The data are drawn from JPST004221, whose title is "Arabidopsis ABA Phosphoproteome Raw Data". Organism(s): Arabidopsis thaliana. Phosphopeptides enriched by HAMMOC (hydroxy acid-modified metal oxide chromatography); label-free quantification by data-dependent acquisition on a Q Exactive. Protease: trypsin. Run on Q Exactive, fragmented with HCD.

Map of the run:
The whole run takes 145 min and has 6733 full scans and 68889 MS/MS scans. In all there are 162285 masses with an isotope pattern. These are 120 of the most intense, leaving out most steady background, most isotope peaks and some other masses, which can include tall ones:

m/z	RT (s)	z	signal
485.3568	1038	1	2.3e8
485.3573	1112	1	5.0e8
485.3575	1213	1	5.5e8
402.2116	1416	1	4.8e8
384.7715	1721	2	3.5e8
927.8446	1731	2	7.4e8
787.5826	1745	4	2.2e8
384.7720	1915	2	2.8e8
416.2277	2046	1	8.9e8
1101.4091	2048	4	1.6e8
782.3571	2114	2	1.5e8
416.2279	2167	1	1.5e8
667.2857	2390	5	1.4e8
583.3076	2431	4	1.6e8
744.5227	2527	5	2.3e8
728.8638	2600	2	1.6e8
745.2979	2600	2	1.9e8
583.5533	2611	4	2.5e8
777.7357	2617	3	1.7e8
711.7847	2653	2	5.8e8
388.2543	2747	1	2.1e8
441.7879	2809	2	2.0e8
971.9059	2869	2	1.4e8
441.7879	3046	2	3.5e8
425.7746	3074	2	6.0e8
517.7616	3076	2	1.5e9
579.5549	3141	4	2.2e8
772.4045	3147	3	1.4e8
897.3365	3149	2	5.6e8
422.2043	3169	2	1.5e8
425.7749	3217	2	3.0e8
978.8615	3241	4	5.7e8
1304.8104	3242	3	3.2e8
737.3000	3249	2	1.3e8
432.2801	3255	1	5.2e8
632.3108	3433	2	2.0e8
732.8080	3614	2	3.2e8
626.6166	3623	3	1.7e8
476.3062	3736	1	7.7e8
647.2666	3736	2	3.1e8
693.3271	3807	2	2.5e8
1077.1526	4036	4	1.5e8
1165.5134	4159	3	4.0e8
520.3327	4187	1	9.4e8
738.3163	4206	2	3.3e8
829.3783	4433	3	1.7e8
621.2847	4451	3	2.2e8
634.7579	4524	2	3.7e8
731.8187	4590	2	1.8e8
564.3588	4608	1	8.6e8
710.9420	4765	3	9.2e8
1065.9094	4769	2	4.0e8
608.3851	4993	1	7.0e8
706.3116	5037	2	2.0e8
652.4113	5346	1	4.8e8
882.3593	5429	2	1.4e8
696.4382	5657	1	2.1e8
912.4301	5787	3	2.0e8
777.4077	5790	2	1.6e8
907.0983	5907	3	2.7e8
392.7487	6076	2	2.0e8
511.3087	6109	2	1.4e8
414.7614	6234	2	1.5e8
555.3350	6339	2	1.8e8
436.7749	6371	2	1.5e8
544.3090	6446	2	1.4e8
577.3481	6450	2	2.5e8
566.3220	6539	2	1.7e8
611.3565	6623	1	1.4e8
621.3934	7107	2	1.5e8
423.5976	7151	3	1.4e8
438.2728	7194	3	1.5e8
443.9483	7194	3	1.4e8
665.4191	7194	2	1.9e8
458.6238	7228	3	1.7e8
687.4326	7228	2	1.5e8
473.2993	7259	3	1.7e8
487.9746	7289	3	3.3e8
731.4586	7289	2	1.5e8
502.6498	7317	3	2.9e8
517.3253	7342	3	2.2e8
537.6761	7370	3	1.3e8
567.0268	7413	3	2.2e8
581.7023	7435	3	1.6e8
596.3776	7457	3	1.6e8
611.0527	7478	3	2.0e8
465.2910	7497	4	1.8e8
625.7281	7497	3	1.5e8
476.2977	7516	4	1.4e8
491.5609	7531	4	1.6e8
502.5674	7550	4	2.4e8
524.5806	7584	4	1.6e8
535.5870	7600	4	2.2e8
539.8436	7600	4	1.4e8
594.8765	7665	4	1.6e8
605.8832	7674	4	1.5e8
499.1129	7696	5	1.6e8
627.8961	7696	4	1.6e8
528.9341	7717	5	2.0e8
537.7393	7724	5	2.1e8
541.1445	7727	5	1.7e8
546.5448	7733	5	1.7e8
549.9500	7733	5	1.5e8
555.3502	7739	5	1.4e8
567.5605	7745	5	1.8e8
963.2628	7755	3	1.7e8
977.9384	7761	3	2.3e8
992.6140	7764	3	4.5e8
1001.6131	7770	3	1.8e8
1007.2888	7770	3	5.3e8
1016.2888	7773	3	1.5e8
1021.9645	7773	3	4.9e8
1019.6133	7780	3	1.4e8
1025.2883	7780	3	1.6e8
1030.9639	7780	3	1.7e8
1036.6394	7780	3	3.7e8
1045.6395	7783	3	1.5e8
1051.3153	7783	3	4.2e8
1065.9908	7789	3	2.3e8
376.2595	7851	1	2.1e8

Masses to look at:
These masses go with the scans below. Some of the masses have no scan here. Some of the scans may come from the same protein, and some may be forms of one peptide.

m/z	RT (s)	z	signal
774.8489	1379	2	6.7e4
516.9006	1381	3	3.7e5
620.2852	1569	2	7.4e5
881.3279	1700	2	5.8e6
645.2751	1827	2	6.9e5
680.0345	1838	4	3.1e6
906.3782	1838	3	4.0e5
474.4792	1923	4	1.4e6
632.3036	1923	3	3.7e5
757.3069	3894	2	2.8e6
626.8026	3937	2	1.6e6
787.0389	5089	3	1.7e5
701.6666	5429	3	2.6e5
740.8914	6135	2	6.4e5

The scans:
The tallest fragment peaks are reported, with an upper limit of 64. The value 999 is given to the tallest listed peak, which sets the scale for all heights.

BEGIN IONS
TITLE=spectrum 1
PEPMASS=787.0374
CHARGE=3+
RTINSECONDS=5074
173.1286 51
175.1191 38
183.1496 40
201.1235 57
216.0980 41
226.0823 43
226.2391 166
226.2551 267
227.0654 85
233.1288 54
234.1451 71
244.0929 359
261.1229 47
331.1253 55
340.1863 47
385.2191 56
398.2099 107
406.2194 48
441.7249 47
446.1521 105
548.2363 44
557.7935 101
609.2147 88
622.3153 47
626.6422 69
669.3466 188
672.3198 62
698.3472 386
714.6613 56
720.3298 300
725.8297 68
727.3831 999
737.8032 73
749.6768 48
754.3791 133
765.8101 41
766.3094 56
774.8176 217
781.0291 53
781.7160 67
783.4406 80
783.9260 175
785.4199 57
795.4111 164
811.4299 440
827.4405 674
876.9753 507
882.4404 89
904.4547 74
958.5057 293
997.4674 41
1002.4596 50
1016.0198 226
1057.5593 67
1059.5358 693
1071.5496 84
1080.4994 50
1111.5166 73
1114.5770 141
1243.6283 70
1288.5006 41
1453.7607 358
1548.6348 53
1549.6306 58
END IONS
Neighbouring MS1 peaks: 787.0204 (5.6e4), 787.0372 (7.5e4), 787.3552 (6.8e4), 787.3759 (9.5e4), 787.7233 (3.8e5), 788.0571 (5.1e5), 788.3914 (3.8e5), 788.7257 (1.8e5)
Candidate sequences:
1) LSPSS(ph)PLATSNLNDSPLSDHAR (0.55)
2) LSPS(ph)SPLATSNLNDSPLSDHAR (0.20)
3) LS(ph)PSSPLATSNLNDSPLSDHAR (0.10)
4) another sequence or form (0.15)
The fragments leave the site open.
Protein: MYB transcription factor (At3g16350, Q6R0G6)
Assignments, taking the likeliest candidate:
- y_1, 175.1191
- y_6, 698.3472
- y_7, 795.4111
- y_7++, 398.2099
- y_8, 882.4404
- y_8++, 441.7249
- y_9, 997.4674
- y_10, 1111.5166
- y_17++, 904.4547
- y_20+++, 720.3298
- b_2, 201.1235
- a_2, 173.1286
- prec-H3PO4+++, 754.3791
- prec-H2O+++, 781.0291
Apparently also in the isolation window: DQSDYVSIPIEGPYKPPHYR, 3+, precursor 787.72. Ions: b_2 244.0929, b_3 331.1253, b_4 446.1521, b_5 609.2147, y_5 669.3466, y_8 1057.5593, y_9 1114.5770, y_10 1243.6283, y_12 1453.7607

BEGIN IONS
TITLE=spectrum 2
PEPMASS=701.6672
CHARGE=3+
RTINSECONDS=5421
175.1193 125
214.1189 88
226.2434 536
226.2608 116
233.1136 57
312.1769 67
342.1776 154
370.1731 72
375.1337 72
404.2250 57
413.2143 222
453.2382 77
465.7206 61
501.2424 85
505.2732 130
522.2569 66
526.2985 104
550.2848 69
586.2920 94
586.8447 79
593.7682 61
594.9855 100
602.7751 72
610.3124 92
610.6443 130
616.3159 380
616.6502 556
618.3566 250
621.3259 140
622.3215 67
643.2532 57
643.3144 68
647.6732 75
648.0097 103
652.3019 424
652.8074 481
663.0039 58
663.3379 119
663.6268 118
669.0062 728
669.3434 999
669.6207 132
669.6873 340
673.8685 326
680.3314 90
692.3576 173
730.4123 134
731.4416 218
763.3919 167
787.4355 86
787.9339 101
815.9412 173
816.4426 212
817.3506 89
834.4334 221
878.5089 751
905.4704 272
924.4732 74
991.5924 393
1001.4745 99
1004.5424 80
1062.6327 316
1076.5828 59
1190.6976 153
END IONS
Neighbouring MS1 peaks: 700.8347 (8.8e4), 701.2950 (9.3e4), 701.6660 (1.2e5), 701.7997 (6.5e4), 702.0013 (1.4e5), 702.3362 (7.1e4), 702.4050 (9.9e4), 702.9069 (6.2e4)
Candidate sequences:
1) S(ph)ASM(ox)GNLSALAVAAAAATHHR (0.85)
2) SAS(ph)M(ox)GNLSALAVAAAAATHHR (0.10)
The fragments leave the site open.
Protein: MYB transcription factor (At3g16350, Q6R0G6)
Assignments, taking the likeliest candidate:
- y_1, 175.1193
- y_2, 312.1769
- y_4, 550.2848
- y_5, 621.3259
- y_6, 692.3576
- y_7, 763.3919
- y_8, 834.4334
- y_9, 905.4704
- y_9++, 453.2382
- y_10, 1004.5424
- y_14++, 673.8685
- y_15++, 730.4123
- y_16++, 787.4355
- y_17++, 815.9412
- y_19+++, 622.3215
- y_19-NH3++, 924.4732
- b_4-H3PO4, 375.1337
- b_9-H3PO4, 817.3506
- b_11-H3PO4, 1001.4745
- prec-H3PO4+++, 669.0062
- prec-CH4SO+++, 680.3314
- prec-H3PO4+++ M+1, 669.3434
- y_16++ M+1, 787.9339
- y_17++ M+1, 816.4426
Apparently also in the isolation window: VNQAIFLLTTGAR, 2+, precursor 702.40. Ions: b_2 214.1189, b_3 342.1776, y_4 404.2250, b_4 413.2143, y_5 505.2732, b_5 526.2985, y_6 618.3566, y_7 731.4416, y_8 878.5089, y_9 991.5924, y_10 1062.6327, y_11 1190.6976

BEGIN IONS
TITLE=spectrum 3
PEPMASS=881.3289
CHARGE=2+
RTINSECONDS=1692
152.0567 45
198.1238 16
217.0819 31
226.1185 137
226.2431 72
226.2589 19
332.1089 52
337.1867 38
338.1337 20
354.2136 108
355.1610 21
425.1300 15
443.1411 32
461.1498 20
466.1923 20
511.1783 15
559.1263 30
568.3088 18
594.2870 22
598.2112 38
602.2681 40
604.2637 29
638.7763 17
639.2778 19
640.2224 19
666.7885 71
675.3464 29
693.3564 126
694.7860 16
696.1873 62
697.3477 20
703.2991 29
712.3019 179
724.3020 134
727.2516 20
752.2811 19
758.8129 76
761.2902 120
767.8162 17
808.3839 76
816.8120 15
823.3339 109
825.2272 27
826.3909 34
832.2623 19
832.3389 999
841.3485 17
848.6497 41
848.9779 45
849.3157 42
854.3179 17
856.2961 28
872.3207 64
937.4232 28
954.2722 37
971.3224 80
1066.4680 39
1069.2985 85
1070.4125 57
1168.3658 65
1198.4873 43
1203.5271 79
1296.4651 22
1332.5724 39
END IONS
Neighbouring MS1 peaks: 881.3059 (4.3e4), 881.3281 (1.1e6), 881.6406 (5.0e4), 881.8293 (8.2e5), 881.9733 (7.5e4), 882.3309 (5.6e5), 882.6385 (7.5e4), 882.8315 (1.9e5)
Candidate sequences:
1) (pyro)-QEPQKVDEEHEDS(ph)E (0.99)
Protein: F16G16.2 protein (F16G16.2, Q9SS57)
Assignments:
- y_4, 559.1263
- y_5, 696.1873
- y_6, 825.2272
- y_7, 954.2722
- y_8, 1069.2985
- y_9, 1168.3658
- y_10, 1296.4651
- y_12++, 761.2902
- b_3, 338.1337
- b_4, 466.1923
- b_5, 594.2870
- b_6, 693.3564
- b_7, 808.3839
- b_8, 937.4232
- b_9, 1066.4680
- b_10, 1203.5271
- b_10++, 602.2681
- b_11, 1332.5724
- b_11++, 666.7885
- b_12++, 724.3020
- y_2-H3PO4, 217.0819
- y_3-H3PO4, 332.1089
- y_4-H3PO4, 461.1498
- y_5-H3PO4, 598.2112
- y_6-H3PO4, 727.2516
- y_7-H3PO4, 856.2961
- y_8-H3PO4, 971.3224
- y_10-H3PO4, 1198.4873
- y_10-NH3++, 640.2224
- y_12-H3PO4++, 712.3019
- y_12-H2O++, 752.2811
- y_13-H2O++, 816.8120
- b_6-H2O, 675.3464
- b_13-H3PO4++, 758.8129
- prec-H3PO4++, 832.3389
- prec-H2O++, 872.3207
- int. PQ-CO, 198.1238
- int. PQ, 226.1185
- int. PQK, 354.2136
- int. EPQ, 355.1610
- int. DEEH, 511.1783
- int. PQKVD, 568.3088
- int. PQKVDE, 697.3477

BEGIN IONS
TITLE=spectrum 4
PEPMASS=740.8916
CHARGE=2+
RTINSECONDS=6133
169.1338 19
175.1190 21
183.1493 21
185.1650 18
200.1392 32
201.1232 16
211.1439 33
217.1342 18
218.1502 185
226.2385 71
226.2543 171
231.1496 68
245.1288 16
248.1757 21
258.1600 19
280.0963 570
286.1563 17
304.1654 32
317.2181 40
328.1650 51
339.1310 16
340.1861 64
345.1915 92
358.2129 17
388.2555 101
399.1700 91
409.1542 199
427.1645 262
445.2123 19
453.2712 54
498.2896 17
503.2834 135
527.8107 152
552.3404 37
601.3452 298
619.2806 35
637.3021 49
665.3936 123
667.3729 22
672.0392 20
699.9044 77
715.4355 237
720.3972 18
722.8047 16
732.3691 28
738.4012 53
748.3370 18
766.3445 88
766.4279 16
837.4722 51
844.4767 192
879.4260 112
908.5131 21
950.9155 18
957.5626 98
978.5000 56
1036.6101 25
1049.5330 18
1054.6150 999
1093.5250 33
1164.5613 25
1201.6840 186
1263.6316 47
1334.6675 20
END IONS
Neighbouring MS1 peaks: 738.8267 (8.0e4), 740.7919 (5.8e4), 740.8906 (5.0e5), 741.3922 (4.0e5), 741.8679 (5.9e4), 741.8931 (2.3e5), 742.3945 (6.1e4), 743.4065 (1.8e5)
Candidate sequences:
1) C(triox)KFPLEIVDAVAK (0.90)
Protein: 12-oxophytodienoate reductase 1 (OPR1, Q8LAH7)
Assignments:
- y_2, 218.1502
- y_3, 317.2181
- y_4, 388.2555
- y_5, 503.2834
- y_7, 715.4355
- y_8, 844.4767
- y_9, 957.5626
- y_10, 1054.6150
- y_10++, 527.8107
- y_11, 1201.6840
- y_11++, 601.3452
- y_12++, 665.3936
- b_2, 280.0963
- b_3, 427.1645
- b_5, 637.3021
- b_6, 766.3445
- b_7, 879.4260
- b_8, 978.5000
- b_9, 1093.5250
- b_10, 1164.5613
- b_11, 1263.6316
- b_12, 1334.6675
- y_2-H2O, 200.1392
- y_2-NH3, 201.1232
- y_10-H2O, 1036.6101
- b_3-H2O, 409.1542
- b_6-H2O, 748.3370
- a_3, 399.1700
- int. PL-CO, 183.1493
- int. PL, 211.1439
- int. FP-CO, 217.1342
- int. FP, 245.1288
- int. PLE, 340.1861
- int. FPL, 358.2129
- int. PLEI, 453.2712
- int. PLEIV, 552.3404

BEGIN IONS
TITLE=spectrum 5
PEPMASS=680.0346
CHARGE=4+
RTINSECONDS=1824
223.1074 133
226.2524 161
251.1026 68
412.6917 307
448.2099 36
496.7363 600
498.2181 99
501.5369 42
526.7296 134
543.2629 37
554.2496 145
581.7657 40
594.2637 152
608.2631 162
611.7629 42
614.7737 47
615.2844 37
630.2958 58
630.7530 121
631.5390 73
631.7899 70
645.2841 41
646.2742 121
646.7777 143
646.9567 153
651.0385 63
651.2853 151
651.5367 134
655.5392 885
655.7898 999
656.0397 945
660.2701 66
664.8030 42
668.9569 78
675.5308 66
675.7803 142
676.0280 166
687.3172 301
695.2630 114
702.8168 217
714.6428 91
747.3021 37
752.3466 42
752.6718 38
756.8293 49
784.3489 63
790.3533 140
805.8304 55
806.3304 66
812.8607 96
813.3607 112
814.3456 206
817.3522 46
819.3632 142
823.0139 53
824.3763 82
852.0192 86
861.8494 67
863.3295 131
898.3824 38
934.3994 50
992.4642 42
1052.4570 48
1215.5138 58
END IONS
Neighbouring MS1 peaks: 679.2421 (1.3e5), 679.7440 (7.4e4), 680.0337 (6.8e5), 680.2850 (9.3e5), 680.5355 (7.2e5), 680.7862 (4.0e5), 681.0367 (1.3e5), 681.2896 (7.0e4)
Candidate sequences:
1) YSNLHHNEGYLS(ph)DDPAHGSGSSHR (0.99)
Protein: MYB transcription factor (At3g16350, Q6R0G6)
Assignments:
- y_5, 543.2629
- y_6, 630.2958
- y_7, 687.3172
- y_8, 824.3763
- y_8++, 412.6917
- y_9++, 448.2099
- y_10, 992.4642
- y_10++, 496.7363
- y_11++, 554.2496
- y_12++, 611.7629
- y_13++, 695.2630
- y_14+++, 501.5369
- y_16++, 861.8494
- y_20+++, 747.3021
- y_22+++, 823.0139
- y_23+++, 852.0192
- b_2, 251.1026
- b_5, 615.2844
- b_6, 752.3466
- b_8++, 498.2181
- b_9, 1052.4570
- b_9++, 526.7296
- b_10, 1215.5138
- b_10++, 608.2631
- b_11++, 664.8030
- b_14++, 863.3295
- y_13-H3PO4++, 646.2742
- y_14-H3PO4++, 702.8168
- y_15-H3PO4++, 784.3489
- y_16-H3PO4++, 812.8607
- y_18-H3PO4++, 934.3994
- b_13-H3PO4++, 756.8293
- b_14-H3PO4++, 814.3456
- b_16-H3PO4++, 898.3824
- a_2, 223.1074
- prec-H3PO4++++, 655.5392
- prec-H2O++++, 675.5308
- prec-NH3++++, 675.7803
- y_13-H3PO4++ M+1, 646.7777
- prec-H3PO4++++ M+1, 655.7898
- prec-H3PO4++++ M+2, 656.0397
- prec-NH3++++ M+1, 676.0280
- y_16-H3PO4++ M+1, 813.3607

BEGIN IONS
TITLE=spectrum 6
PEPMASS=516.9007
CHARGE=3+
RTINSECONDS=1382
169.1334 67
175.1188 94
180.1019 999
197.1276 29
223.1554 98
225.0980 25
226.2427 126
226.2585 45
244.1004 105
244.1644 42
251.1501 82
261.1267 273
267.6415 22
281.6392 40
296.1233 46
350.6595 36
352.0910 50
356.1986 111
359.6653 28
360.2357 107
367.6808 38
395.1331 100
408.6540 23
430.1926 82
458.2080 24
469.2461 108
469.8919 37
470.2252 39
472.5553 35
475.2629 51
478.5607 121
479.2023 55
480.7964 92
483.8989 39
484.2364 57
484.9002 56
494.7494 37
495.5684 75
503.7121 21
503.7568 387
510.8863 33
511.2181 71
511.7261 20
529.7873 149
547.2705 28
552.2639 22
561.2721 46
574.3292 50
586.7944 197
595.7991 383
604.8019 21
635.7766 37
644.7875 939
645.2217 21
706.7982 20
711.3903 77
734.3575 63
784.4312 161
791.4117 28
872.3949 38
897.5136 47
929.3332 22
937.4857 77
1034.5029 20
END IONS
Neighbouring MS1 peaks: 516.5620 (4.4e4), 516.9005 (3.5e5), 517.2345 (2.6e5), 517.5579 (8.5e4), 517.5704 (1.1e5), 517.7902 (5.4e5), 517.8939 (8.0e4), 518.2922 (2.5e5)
Candidate sequences:
1) LM(ox)PSS(ph)PEHVDGKR (0.98)
Protein: Protein THALLO (THAL, Q8L3P4)
Assignments:
- y_1, 175.1188
- y_3, 360.2357
- y_4, 475.2629
- y_5, 574.3292
- y_6, 711.3903
- y_6++, 356.1986
- y_8, 937.4857
- y_8++, 469.2461
- y_11++, 644.7875
- y_11+++, 430.1926
- y_12+++, 479.2023
- b_2, 261.1267
- y_9-H3PO4++, 503.7568
- y_10-H3PO4++, 547.2705
- y_11-H3PO4++, 595.7991
- y_11-H2O++, 635.7766
- b_2-CH4SO, 197.1276
- prec-CH4SO+++, 495.5684
- int. PSS(ph), 352.0910

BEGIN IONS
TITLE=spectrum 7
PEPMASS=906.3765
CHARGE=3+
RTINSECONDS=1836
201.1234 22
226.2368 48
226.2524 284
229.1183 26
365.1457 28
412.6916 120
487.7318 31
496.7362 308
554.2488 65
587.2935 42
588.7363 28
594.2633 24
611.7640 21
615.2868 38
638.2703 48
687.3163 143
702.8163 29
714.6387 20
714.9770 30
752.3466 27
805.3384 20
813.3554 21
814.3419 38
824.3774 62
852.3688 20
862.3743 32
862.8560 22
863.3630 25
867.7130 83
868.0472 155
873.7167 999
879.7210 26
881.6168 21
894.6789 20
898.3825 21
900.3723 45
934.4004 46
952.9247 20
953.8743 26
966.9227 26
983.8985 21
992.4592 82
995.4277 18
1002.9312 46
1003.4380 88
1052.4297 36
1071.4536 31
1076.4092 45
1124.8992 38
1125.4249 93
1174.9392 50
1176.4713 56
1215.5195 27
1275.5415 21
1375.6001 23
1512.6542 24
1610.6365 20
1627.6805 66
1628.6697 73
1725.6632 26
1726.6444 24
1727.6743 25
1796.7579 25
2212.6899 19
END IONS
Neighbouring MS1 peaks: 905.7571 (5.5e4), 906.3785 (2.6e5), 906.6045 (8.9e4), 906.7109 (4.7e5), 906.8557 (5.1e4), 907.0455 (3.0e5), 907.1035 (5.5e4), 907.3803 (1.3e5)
Same neutral mass as scan 5, in a different charge state and at about the same time. Shared peaks include that scan's b_10, y_7, y_8, y_8++, y_10, y_10++, y_11++ and y_12++.
Candidate sequences:
1) YSNLHHNEGYLS(ph)DDPAHGSGSSHR (0.99)
Protein: MYB transcription factor (At3g16350, Q6R0G6)
Assignments:
- y_7, 687.3163
- y_8, 824.3774
- y_8++, 412.6916
- y_10, 992.4592
- y_10++, 496.7362
- y_11++, 554.2488
- y_12++, 611.7640
- b_3, 365.1457
- b_5, 615.2868
- b_6, 752.3466
- b_8, 995.4277
- b_10, 1215.5195
- b_13, 1610.6365
- b_14, 1725.6632
- y_10-H2O++, 487.7318
- y_14-H3PO4++, 702.8163
- y_18-H3PO4++, 934.4004
- y_19-H3PO4++, 1002.9312
- y_20-H3PO4++, 1071.4536
- b_13-H3PO4, 1512.6542
- b_14-H3PO4, 1627.6805
- b_14-H3PO4++, 814.3419
- b_16-H3PO4++, 898.3825
- b_17-H3PO4++, 966.9227
- a_5, 587.2935
- prec-H3PO4+++, 873.7167
- prec-H2O+++, 900.3723
- y_19-H3PO4++ M+1, 1003.4380

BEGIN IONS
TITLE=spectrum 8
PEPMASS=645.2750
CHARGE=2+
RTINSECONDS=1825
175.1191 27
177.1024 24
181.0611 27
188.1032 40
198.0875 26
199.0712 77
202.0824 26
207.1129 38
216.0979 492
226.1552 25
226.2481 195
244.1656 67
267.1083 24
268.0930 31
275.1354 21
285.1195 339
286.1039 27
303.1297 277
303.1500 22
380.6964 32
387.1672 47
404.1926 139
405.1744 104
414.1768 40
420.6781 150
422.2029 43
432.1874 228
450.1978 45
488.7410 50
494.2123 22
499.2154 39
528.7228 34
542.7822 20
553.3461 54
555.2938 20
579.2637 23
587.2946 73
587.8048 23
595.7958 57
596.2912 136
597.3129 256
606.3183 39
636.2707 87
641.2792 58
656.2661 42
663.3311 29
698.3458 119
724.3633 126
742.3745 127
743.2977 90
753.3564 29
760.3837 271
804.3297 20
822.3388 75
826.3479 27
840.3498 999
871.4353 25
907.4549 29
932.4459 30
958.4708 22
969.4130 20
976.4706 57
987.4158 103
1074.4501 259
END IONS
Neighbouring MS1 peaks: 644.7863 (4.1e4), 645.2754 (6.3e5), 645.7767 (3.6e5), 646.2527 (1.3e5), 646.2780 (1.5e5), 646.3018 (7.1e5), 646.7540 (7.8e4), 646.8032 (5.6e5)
Candidate sequences:
1) TNSFPSGSTS(ph)PK (0.80)
2) TNSFPSGS(ph)TSPK (0.15)
3) TNSFPSGST(ph)SPK (0.05)
The fragments leave the site open.
Protein: Ypt/Rab-GAP domain of gyp1p superfamily protein (F27B13.190, Q9SZR5)
Assignments, taking the likeliest candidate:
- y_2, 244.1656
- y_6, 656.2661
- y_7, 743.2977
- y_8, 840.3498
- y_8++, 420.6781
- y_9, 987.4158
- y_9++, 494.2123
- y_10, 1074.4501
- b_2, 216.0979
- b_3, 303.1297
- b_4, 450.1978
- y_2-H2O, 226.1552
- y_8-H3PO4, 742.3745
- y_8-H2O, 822.3388
- y_9-H2O, 969.4130
- y_10-H3PO4, 976.4706
- y_10-H3PO4++, 488.7410
- y_10-H2O++, 528.7228
- b_2-H2O, 198.0875
- b_2-NH3, 199.0712
- b_3-H2O, 285.1195
- b_3-NH3, 286.1039
- b_4-H2O, 432.1874
- a_2, 188.1032
- a_3, 275.1354
- a_4, 422.2029
- prec-H3PO4++, 596.2912
- prec-H2O++, 636.2707
- int. NS, 202.0824

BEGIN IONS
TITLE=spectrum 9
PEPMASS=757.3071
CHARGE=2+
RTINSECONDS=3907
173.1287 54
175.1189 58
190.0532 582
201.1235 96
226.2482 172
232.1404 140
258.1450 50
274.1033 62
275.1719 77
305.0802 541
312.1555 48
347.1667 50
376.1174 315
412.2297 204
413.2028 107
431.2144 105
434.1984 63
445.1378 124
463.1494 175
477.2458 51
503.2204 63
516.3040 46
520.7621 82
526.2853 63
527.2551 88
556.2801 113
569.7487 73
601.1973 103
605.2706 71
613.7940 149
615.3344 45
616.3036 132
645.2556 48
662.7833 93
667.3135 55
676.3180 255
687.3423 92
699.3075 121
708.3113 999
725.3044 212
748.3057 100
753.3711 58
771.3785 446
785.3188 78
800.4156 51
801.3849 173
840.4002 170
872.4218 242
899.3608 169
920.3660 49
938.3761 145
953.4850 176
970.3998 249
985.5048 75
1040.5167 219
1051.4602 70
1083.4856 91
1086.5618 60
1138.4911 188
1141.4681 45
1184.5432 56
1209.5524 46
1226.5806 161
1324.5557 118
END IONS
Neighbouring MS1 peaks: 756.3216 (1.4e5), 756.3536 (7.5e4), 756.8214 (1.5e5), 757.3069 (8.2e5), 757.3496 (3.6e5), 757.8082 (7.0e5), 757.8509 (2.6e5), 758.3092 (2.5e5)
Candidate sequences:
1) (ac)-M(ox)DASLS(ph)PFDHQK (0.99)
Protein: Patellin-6 (PATL6, Q9SCU1)
Assignments:
- y_2, 275.1719
- y_3, 412.2297
- y_4, 527.2551
- y_6, 771.3785
- y_7, 938.3761
- y_8, 1051.4602
- y_9, 1138.4911
- y_9++, 569.7487
- y_10++, 605.2706
- y_11, 1324.5557
- y_11++, 662.7833
- b_1, 190.0532
- b_2, 305.0802
- b_3, 376.1174
- b_4, 463.1494
- y_2-NH3, 258.1450
- y_6-H2O, 753.3711
- y_7-H3PO4, 840.4002
- y_7-H2O, 920.3660
- y_8-H3PO4, 953.4850
- y_8-H3PO4++, 477.2458
- y_9-H3PO4, 1040.5167
- y_9-H3PO4++, 520.7621
- y_10-H3PO4++, 556.2801
- y_11-H3PO4, 1226.5806
- y_11-H3PO4++, 613.7940
- b_4-H2O, 445.1378
- b_6-H3PO4, 645.2556
- b_10-H3PO4, 1141.4681
- prec-H3PO4++, 708.3113
- prec-CH4SO++, 725.3044
- prec-H2O++, 748.3057
- int. SL-CO, 173.1287
- int. SL, 201.1235
- int. DAS, 274.1033

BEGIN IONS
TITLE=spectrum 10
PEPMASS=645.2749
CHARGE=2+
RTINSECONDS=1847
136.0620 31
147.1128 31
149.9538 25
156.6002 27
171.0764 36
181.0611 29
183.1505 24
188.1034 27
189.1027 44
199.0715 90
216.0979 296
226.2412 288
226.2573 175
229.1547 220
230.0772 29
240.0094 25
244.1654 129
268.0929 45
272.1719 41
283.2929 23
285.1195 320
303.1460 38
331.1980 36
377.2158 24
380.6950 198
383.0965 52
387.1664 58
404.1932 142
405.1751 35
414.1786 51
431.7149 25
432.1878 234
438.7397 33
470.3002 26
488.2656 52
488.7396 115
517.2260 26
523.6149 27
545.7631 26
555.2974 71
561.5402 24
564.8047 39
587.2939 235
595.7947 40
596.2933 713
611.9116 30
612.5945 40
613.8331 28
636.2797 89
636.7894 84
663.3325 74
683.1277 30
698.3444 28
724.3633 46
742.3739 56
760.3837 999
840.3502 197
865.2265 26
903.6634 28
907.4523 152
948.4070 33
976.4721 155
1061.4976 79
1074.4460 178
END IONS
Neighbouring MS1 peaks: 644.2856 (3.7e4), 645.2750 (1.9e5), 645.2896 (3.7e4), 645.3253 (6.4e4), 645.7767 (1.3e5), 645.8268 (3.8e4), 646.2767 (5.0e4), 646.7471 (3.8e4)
Candidate sequences:
1) TNS(ph)FPSGSTSPK (0.99)
Protein: Ypt/Rab-GAP domain of gyp1p superfamily protein (F27B13.190, Q9SZR5)
Assignments:
- y_1, 147.1128
- y_2, 244.1654
- y_3, 331.1980
- y_7, 663.3325
- y_8, 760.3837
- y_8++, 380.6950
- y_9, 907.4523
- y_10, 1074.4460
- b_2, 216.0979
- b_3, 383.0965
- y_8-H2O, 742.3739
- y_10-H3PO4, 976.4721
- y_10-H3PO4++, 488.7396
- y_11-H3PO4++, 545.7631
- b_2-NH3, 199.0715
- b_3-H3PO4, 285.1195
- b_4-H3PO4, 432.1878
- b_10-H3PO4, 948.4070
- a_2, 188.1034
- int. PSGSTS, 517.2260

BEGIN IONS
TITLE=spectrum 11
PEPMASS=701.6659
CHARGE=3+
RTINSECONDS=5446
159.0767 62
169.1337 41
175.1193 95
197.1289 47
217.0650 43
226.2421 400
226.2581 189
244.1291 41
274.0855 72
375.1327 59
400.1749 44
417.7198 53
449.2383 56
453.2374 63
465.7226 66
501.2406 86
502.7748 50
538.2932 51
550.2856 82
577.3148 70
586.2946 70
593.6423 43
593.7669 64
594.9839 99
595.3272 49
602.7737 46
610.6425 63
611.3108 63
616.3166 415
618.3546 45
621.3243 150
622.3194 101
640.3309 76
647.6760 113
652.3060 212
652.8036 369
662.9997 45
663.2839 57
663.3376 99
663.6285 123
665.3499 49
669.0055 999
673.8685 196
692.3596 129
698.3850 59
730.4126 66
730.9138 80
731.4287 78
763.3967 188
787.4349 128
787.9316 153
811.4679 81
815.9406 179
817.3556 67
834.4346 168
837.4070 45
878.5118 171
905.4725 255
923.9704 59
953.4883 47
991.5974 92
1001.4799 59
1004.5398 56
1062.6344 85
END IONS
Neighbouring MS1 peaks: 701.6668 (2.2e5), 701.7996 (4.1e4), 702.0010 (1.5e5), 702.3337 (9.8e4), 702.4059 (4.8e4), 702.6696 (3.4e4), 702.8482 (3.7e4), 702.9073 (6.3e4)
The same precursor as scan 2 and at about the same time. A modification may sit on another residue here, which would move the fragments between the two sites. Recurring here: that scan's y_8, y_9, y_9++, y_10, y_14++, y_15++, y_16++ and y_17++.
Candidate sequences:
1) SAS(ph)M(ox)GNLSALAVAAAAATHHR (0.90)
2) S(ph)ASM(ox)GNLSALAVAAAAATHHR (0.10)
The fragments leave the site open.
Protein: MYB transcription factor (At3g16350, Q6R0G6)
Assignments, taking the likeliest candidate:
- y_1, 175.1193
- y_3, 449.2383
- y_4, 550.2856
- y_5, 621.3243
- y_6, 692.3596
- y_7, 763.3967
- y_8, 834.4346
- y_8++, 417.7198
- y_9, 905.4725
- y_9++, 453.2374
- y_10, 1004.5398
- y_10++, 502.7748
- y_11++, 538.2932
- y_14++, 673.8685
- y_15++, 730.4126
- y_16++, 787.4349
- y_17++, 815.9406
- b_2, 159.0767
- y_14-NH3++, 665.3499
- y_19-H3PO4++, 923.9704
- b_4-H3PO4, 375.1327
- b_9-H3PO4, 817.3556
- b_11-H3PO4, 1001.4799
- prec-H3PO4+++, 669.0055
- int. AAT, 244.1291
- y_15++ M+1, 730.9138
- y_16++ M+1, 787.9316
Apparently also in the isolation window: VNQAIFLLTTGAR, 2+, precursor 702.40. Ions: y_6 618.3546, y_8 878.5118, y_9 991.5974, y_10 1062.6344

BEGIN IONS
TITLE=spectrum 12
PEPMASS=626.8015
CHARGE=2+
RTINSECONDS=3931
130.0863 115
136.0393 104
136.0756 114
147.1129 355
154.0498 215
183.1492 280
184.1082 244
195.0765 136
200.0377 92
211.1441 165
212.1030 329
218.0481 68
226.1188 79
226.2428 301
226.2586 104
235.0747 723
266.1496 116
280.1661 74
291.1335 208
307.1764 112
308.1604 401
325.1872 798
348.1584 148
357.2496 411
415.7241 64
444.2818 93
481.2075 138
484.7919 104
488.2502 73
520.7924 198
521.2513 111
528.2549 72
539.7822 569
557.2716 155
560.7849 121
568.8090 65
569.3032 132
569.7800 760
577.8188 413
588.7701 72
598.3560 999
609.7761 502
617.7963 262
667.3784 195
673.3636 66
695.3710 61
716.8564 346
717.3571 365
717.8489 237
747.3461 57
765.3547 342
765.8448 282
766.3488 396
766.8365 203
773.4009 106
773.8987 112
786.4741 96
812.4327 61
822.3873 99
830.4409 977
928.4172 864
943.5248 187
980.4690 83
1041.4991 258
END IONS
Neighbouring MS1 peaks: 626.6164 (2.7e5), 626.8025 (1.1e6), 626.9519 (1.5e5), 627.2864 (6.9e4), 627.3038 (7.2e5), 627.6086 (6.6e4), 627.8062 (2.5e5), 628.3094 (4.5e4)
Candidate sequences:
1) NPIYS(ph)PGSPIK (0.99)
Protein: Trafficking protein particle complex subunit (At1g51160, A0A384KVJ5)
Assignments:
- y_1, 147.1129
- y_3, 357.2496
- y_4, 444.2818
- y_6, 598.3560
- y_7, 765.3547
- y_8, 928.4172
- y_9, 1041.4991
- y_9++, 521.2513
- y_10++, 569.7800
- b_2, 212.1030
- b_3, 325.1872
- b_4, 488.2502
- y_1-NH3, 130.0863
- y_7-H3PO4, 667.3784
- y_7-H2O, 747.3461
- y_8-H3PO4, 830.4409
- y_8-H3PO4++, 415.7241
- y_9-H3PO4, 943.5248
- y_10-H3PO4++, 520.7924
- b_2-NH3, 195.0765
- b_3-H2O, 307.1764
- b_3-NH3, 308.1604
- b_5-H3PO4, 557.2716
- a_2, 184.1082
- prec-H3PO4++, 577.8188
- prec-H2O++, 617.7963
- int. PI-CO, 183.1492
- int. PI, 211.1441
- Y immonium, 136.0756

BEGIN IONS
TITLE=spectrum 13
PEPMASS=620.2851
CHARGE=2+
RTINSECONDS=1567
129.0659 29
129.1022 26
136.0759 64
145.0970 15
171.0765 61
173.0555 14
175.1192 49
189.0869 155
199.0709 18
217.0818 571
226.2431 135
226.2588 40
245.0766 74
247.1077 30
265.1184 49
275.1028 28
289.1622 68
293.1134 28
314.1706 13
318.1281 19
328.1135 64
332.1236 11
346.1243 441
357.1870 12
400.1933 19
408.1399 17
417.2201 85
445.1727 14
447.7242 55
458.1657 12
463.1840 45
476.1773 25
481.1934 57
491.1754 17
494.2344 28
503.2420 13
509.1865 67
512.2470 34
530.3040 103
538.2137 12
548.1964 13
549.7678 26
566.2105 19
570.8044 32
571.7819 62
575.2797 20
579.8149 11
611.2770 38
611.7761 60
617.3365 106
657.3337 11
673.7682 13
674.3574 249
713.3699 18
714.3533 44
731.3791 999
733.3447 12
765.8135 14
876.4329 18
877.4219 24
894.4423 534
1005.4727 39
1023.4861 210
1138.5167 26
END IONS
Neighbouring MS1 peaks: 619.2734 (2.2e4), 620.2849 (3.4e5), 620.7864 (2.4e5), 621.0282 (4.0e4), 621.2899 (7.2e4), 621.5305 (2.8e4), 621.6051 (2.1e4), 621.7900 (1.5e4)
Candidate sequences:
1) TDEYGGSLQNR (0.99)
Protein: 12-oxophytodienoate reductase 1 (OPR1, Q8LAH7) (or a close relative)
Assignments:
- y_1, 175.1192
- y_2, 289.1622
- y_3, 417.2201
- y_4, 530.3040
- y_5, 617.3365
- y_6, 674.3574
- y_7, 731.3791
- y_8, 894.4423
- y_8++, 447.7242
- y_9, 1023.4861
- y_9++, 512.2470
- y_10, 1138.5167
- b_2, 217.0818
- b_3, 346.1243
- b_4, 509.1865
- b_5, 566.2105
- y_3-NH3, 400.1933
- y_6-NH3, 657.3337
- y_7-H2O, 713.3699
- y_7-NH3, 714.3533
- y_7-H2O++, 357.1870
- y_8-H2O, 876.4329
- y_8-NH3, 877.4219
- y_9-H2O, 1005.4727
- y_9-H2O++, 503.2420
- b_2-H2O, 199.0709
- b_3-H2O, 328.1135
- b_4-H2O, 491.1754
- b_5-H2O, 548.1964
- a_2, 189.0869
- a_3, 318.1281
- a_4, 481.1934
- a_5, 538.2137
- prec-H2O++, 611.2770
- prec-NH3++, 611.7761
- int. DE, 245.0766
- int. EY-CO, 265.1184
- int. EY-H2O, 275.1028
- int. EY, 293.1134
- int. DEY, 408.1399
- Y immonium, 136.0759

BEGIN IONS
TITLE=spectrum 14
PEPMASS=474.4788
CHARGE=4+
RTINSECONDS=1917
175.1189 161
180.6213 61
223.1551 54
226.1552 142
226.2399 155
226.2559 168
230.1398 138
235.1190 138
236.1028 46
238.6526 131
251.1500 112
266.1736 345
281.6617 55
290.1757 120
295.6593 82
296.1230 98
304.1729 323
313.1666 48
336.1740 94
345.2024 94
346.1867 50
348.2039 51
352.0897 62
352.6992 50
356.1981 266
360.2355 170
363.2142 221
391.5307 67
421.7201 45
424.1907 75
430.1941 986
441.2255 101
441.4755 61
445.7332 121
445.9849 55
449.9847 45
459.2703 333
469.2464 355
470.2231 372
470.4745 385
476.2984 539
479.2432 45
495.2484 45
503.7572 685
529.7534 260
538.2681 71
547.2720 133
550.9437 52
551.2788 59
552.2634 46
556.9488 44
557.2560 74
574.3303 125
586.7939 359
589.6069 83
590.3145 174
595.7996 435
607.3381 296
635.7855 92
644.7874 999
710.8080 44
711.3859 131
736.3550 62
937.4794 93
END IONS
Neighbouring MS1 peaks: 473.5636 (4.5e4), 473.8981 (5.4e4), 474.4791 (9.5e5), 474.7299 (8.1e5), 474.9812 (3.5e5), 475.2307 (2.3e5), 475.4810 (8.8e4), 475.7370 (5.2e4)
Compared with scan 6, the neutral mass is about 346.21 Da heavier. Recurring here: that scan's y_3, y_5, y_6, y_6++, y_8, y_8++, y_11++ and y_11+++. Shifted by that mass: scan 6's b_2 to 607.3381 (b_5 here).
Candidate sequences:
1) KPHLMPSS(ph)PEHVDGKR (0.98)
Protein: Protein THALLO (THAL, Q8L3P4)
Assignments:
- y_1, 175.1189
- y_3, 360.2355
- y_3++, 180.6213
- y_5, 574.3303
- y_6, 711.3859
- y_6++, 356.1981
- y_8, 937.4794
- y_8++, 469.2464
- y_8+++, 313.1666
- y_11++, 644.7874
- y_11+++, 430.1941
- y_14+++, 557.2560
- y_15+++, 589.6069
- b_2, 226.1552
- b_3, 363.2142
- b_4, 476.2984
- b_4++, 238.6526
- b_5, 607.3381
- b_5++, 304.1729
- b_6++, 352.6992
- y_9-H3PO4++, 503.7572
- y_10-H3PO4++, 547.2720
- y_11-H3PO4++, 595.7996
- y_11-H2O++, 635.7855
- b_3-H2O, 345.2024
- b_3-NH3, 346.1867
- b_4-NH3, 459.2703
- b_4-NH3++, 230.1398
- b_5-NH3, 590.3145
- b_5-NH3++, 295.6593
- prec-H3PO4++++, 449.9847
- prec-NH3++++, 470.2231
- int. HL-CO, 223.1551
- int. PH, 235.1190
- int. HL, 251.1500
- int. PHL, 348.2039
- int. PSS(ph), 352.0897
- int. PHLM, 479.2432
- prec-NH3++++ M+1, 470.4745

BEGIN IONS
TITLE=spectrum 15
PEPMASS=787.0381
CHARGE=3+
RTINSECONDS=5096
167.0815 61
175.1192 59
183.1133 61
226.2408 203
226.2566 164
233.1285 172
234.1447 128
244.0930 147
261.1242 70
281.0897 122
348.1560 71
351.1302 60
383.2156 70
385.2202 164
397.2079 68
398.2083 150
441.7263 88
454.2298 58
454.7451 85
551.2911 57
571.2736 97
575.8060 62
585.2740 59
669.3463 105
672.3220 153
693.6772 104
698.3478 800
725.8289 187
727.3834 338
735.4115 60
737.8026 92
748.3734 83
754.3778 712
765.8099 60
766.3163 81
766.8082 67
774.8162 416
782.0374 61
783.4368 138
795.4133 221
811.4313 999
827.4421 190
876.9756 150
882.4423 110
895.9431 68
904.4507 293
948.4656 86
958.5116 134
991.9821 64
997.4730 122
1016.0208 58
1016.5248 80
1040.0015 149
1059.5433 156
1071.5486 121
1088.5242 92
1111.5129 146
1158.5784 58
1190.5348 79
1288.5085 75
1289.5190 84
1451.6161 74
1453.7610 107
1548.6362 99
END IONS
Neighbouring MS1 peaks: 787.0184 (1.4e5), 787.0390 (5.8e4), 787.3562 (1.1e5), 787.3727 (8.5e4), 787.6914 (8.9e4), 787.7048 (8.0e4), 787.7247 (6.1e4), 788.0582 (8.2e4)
Candidate sequences:
1) LS(ph)PSSPLATSNLNDSPLSDHAR (0.95)
Protein: MYB transcription factor (At3g16350, Q6R0G6)
Assignments:
- y_1, 175.1192
- y_3, 383.2156
- y_5, 585.2740
- y_7, 795.4133
- y_7++, 398.2083
- y_8, 882.4423
- y_8++, 441.7263
- y_9, 997.4730
- y_10, 1111.5129
- y_17++, 904.4507
- y_20++, 1040.0015
- y_20+++, 693.6772
- b_2, 281.0897
- y_17-NH3++, 895.9431
- b_2-H3PO4, 183.1133
- b_5-H3PO4, 454.2298
- prec-H3PO4+++, 754.3778

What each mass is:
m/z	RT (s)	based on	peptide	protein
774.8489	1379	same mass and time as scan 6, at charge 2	LM(ox)PSS(ph)PEHVDGKR	THAL
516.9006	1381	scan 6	LM(ox)PSS(ph)PEHVDGKR	THAL
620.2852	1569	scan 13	TDEYGGSLQNR	OPR1 (or a close relative)
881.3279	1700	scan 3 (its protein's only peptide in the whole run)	(pyro)-QEPQKVDEEHEDS(ph)E	F16G16.2 (rests on one peptide)
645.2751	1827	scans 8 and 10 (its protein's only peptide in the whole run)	TNS(ph)FPSGSTSPK	F27B13.190 (rests on one peptide)
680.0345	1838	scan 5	YSNLHHNEGYLS(ph)DDPAHGSGSSHR	MYB transcription factor (Q6R0G6)
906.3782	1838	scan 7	YSNLHHNEGYLS(ph)DDPAHGSGSSHR	MYB transcription factor (Q6R0G6)
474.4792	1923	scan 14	KPHLMPSS(ph)PEHVDGKR	THAL
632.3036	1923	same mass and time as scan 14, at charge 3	KPHLMPSS(ph)PEHVDGKR	THAL
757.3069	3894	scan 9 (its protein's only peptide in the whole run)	(ac)-M(ox)DASLS(ph)PFDHQK	PATL6 (rests on one peptide)
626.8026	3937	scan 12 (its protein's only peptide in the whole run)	NPIYS(ph)PGSPIK	Trafficking protein particle complex subunit (A0A384KVJ5) (rests on one peptide)
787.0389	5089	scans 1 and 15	LS(ph)PSSPLATSNLNDSPLSDHAR	MYB transcription factor (Q6R0G6)
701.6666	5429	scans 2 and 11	SAS(ph)M(ox)GNLSALAVAAAAATHHR (site uncertain)	MYB transcription factor (Q6R0G6)
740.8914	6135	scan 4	C(triox)KFPLEIVDAVAK	OPR1

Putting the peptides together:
- Scans 1, 2, 5, 7, 11 and 15: 3 peptides of MYB transcription factor (At3g16350, Q6R0G6). These scans cover residues 63-129 of its 387 residues.
- Scans 4 and 13: 2 peptides of 12-oxophytodienoate reductase 1 (OPR1, Q8LAH7). These scans cover residues 202-225 of its 372 residues. 1 of the peptides could also come from a close relative.
- Scans 6 and 14: 2 peptides of Protein THALLO (THAL, Q8L3P4). These scans cover residues 570-585 of its 654 residues.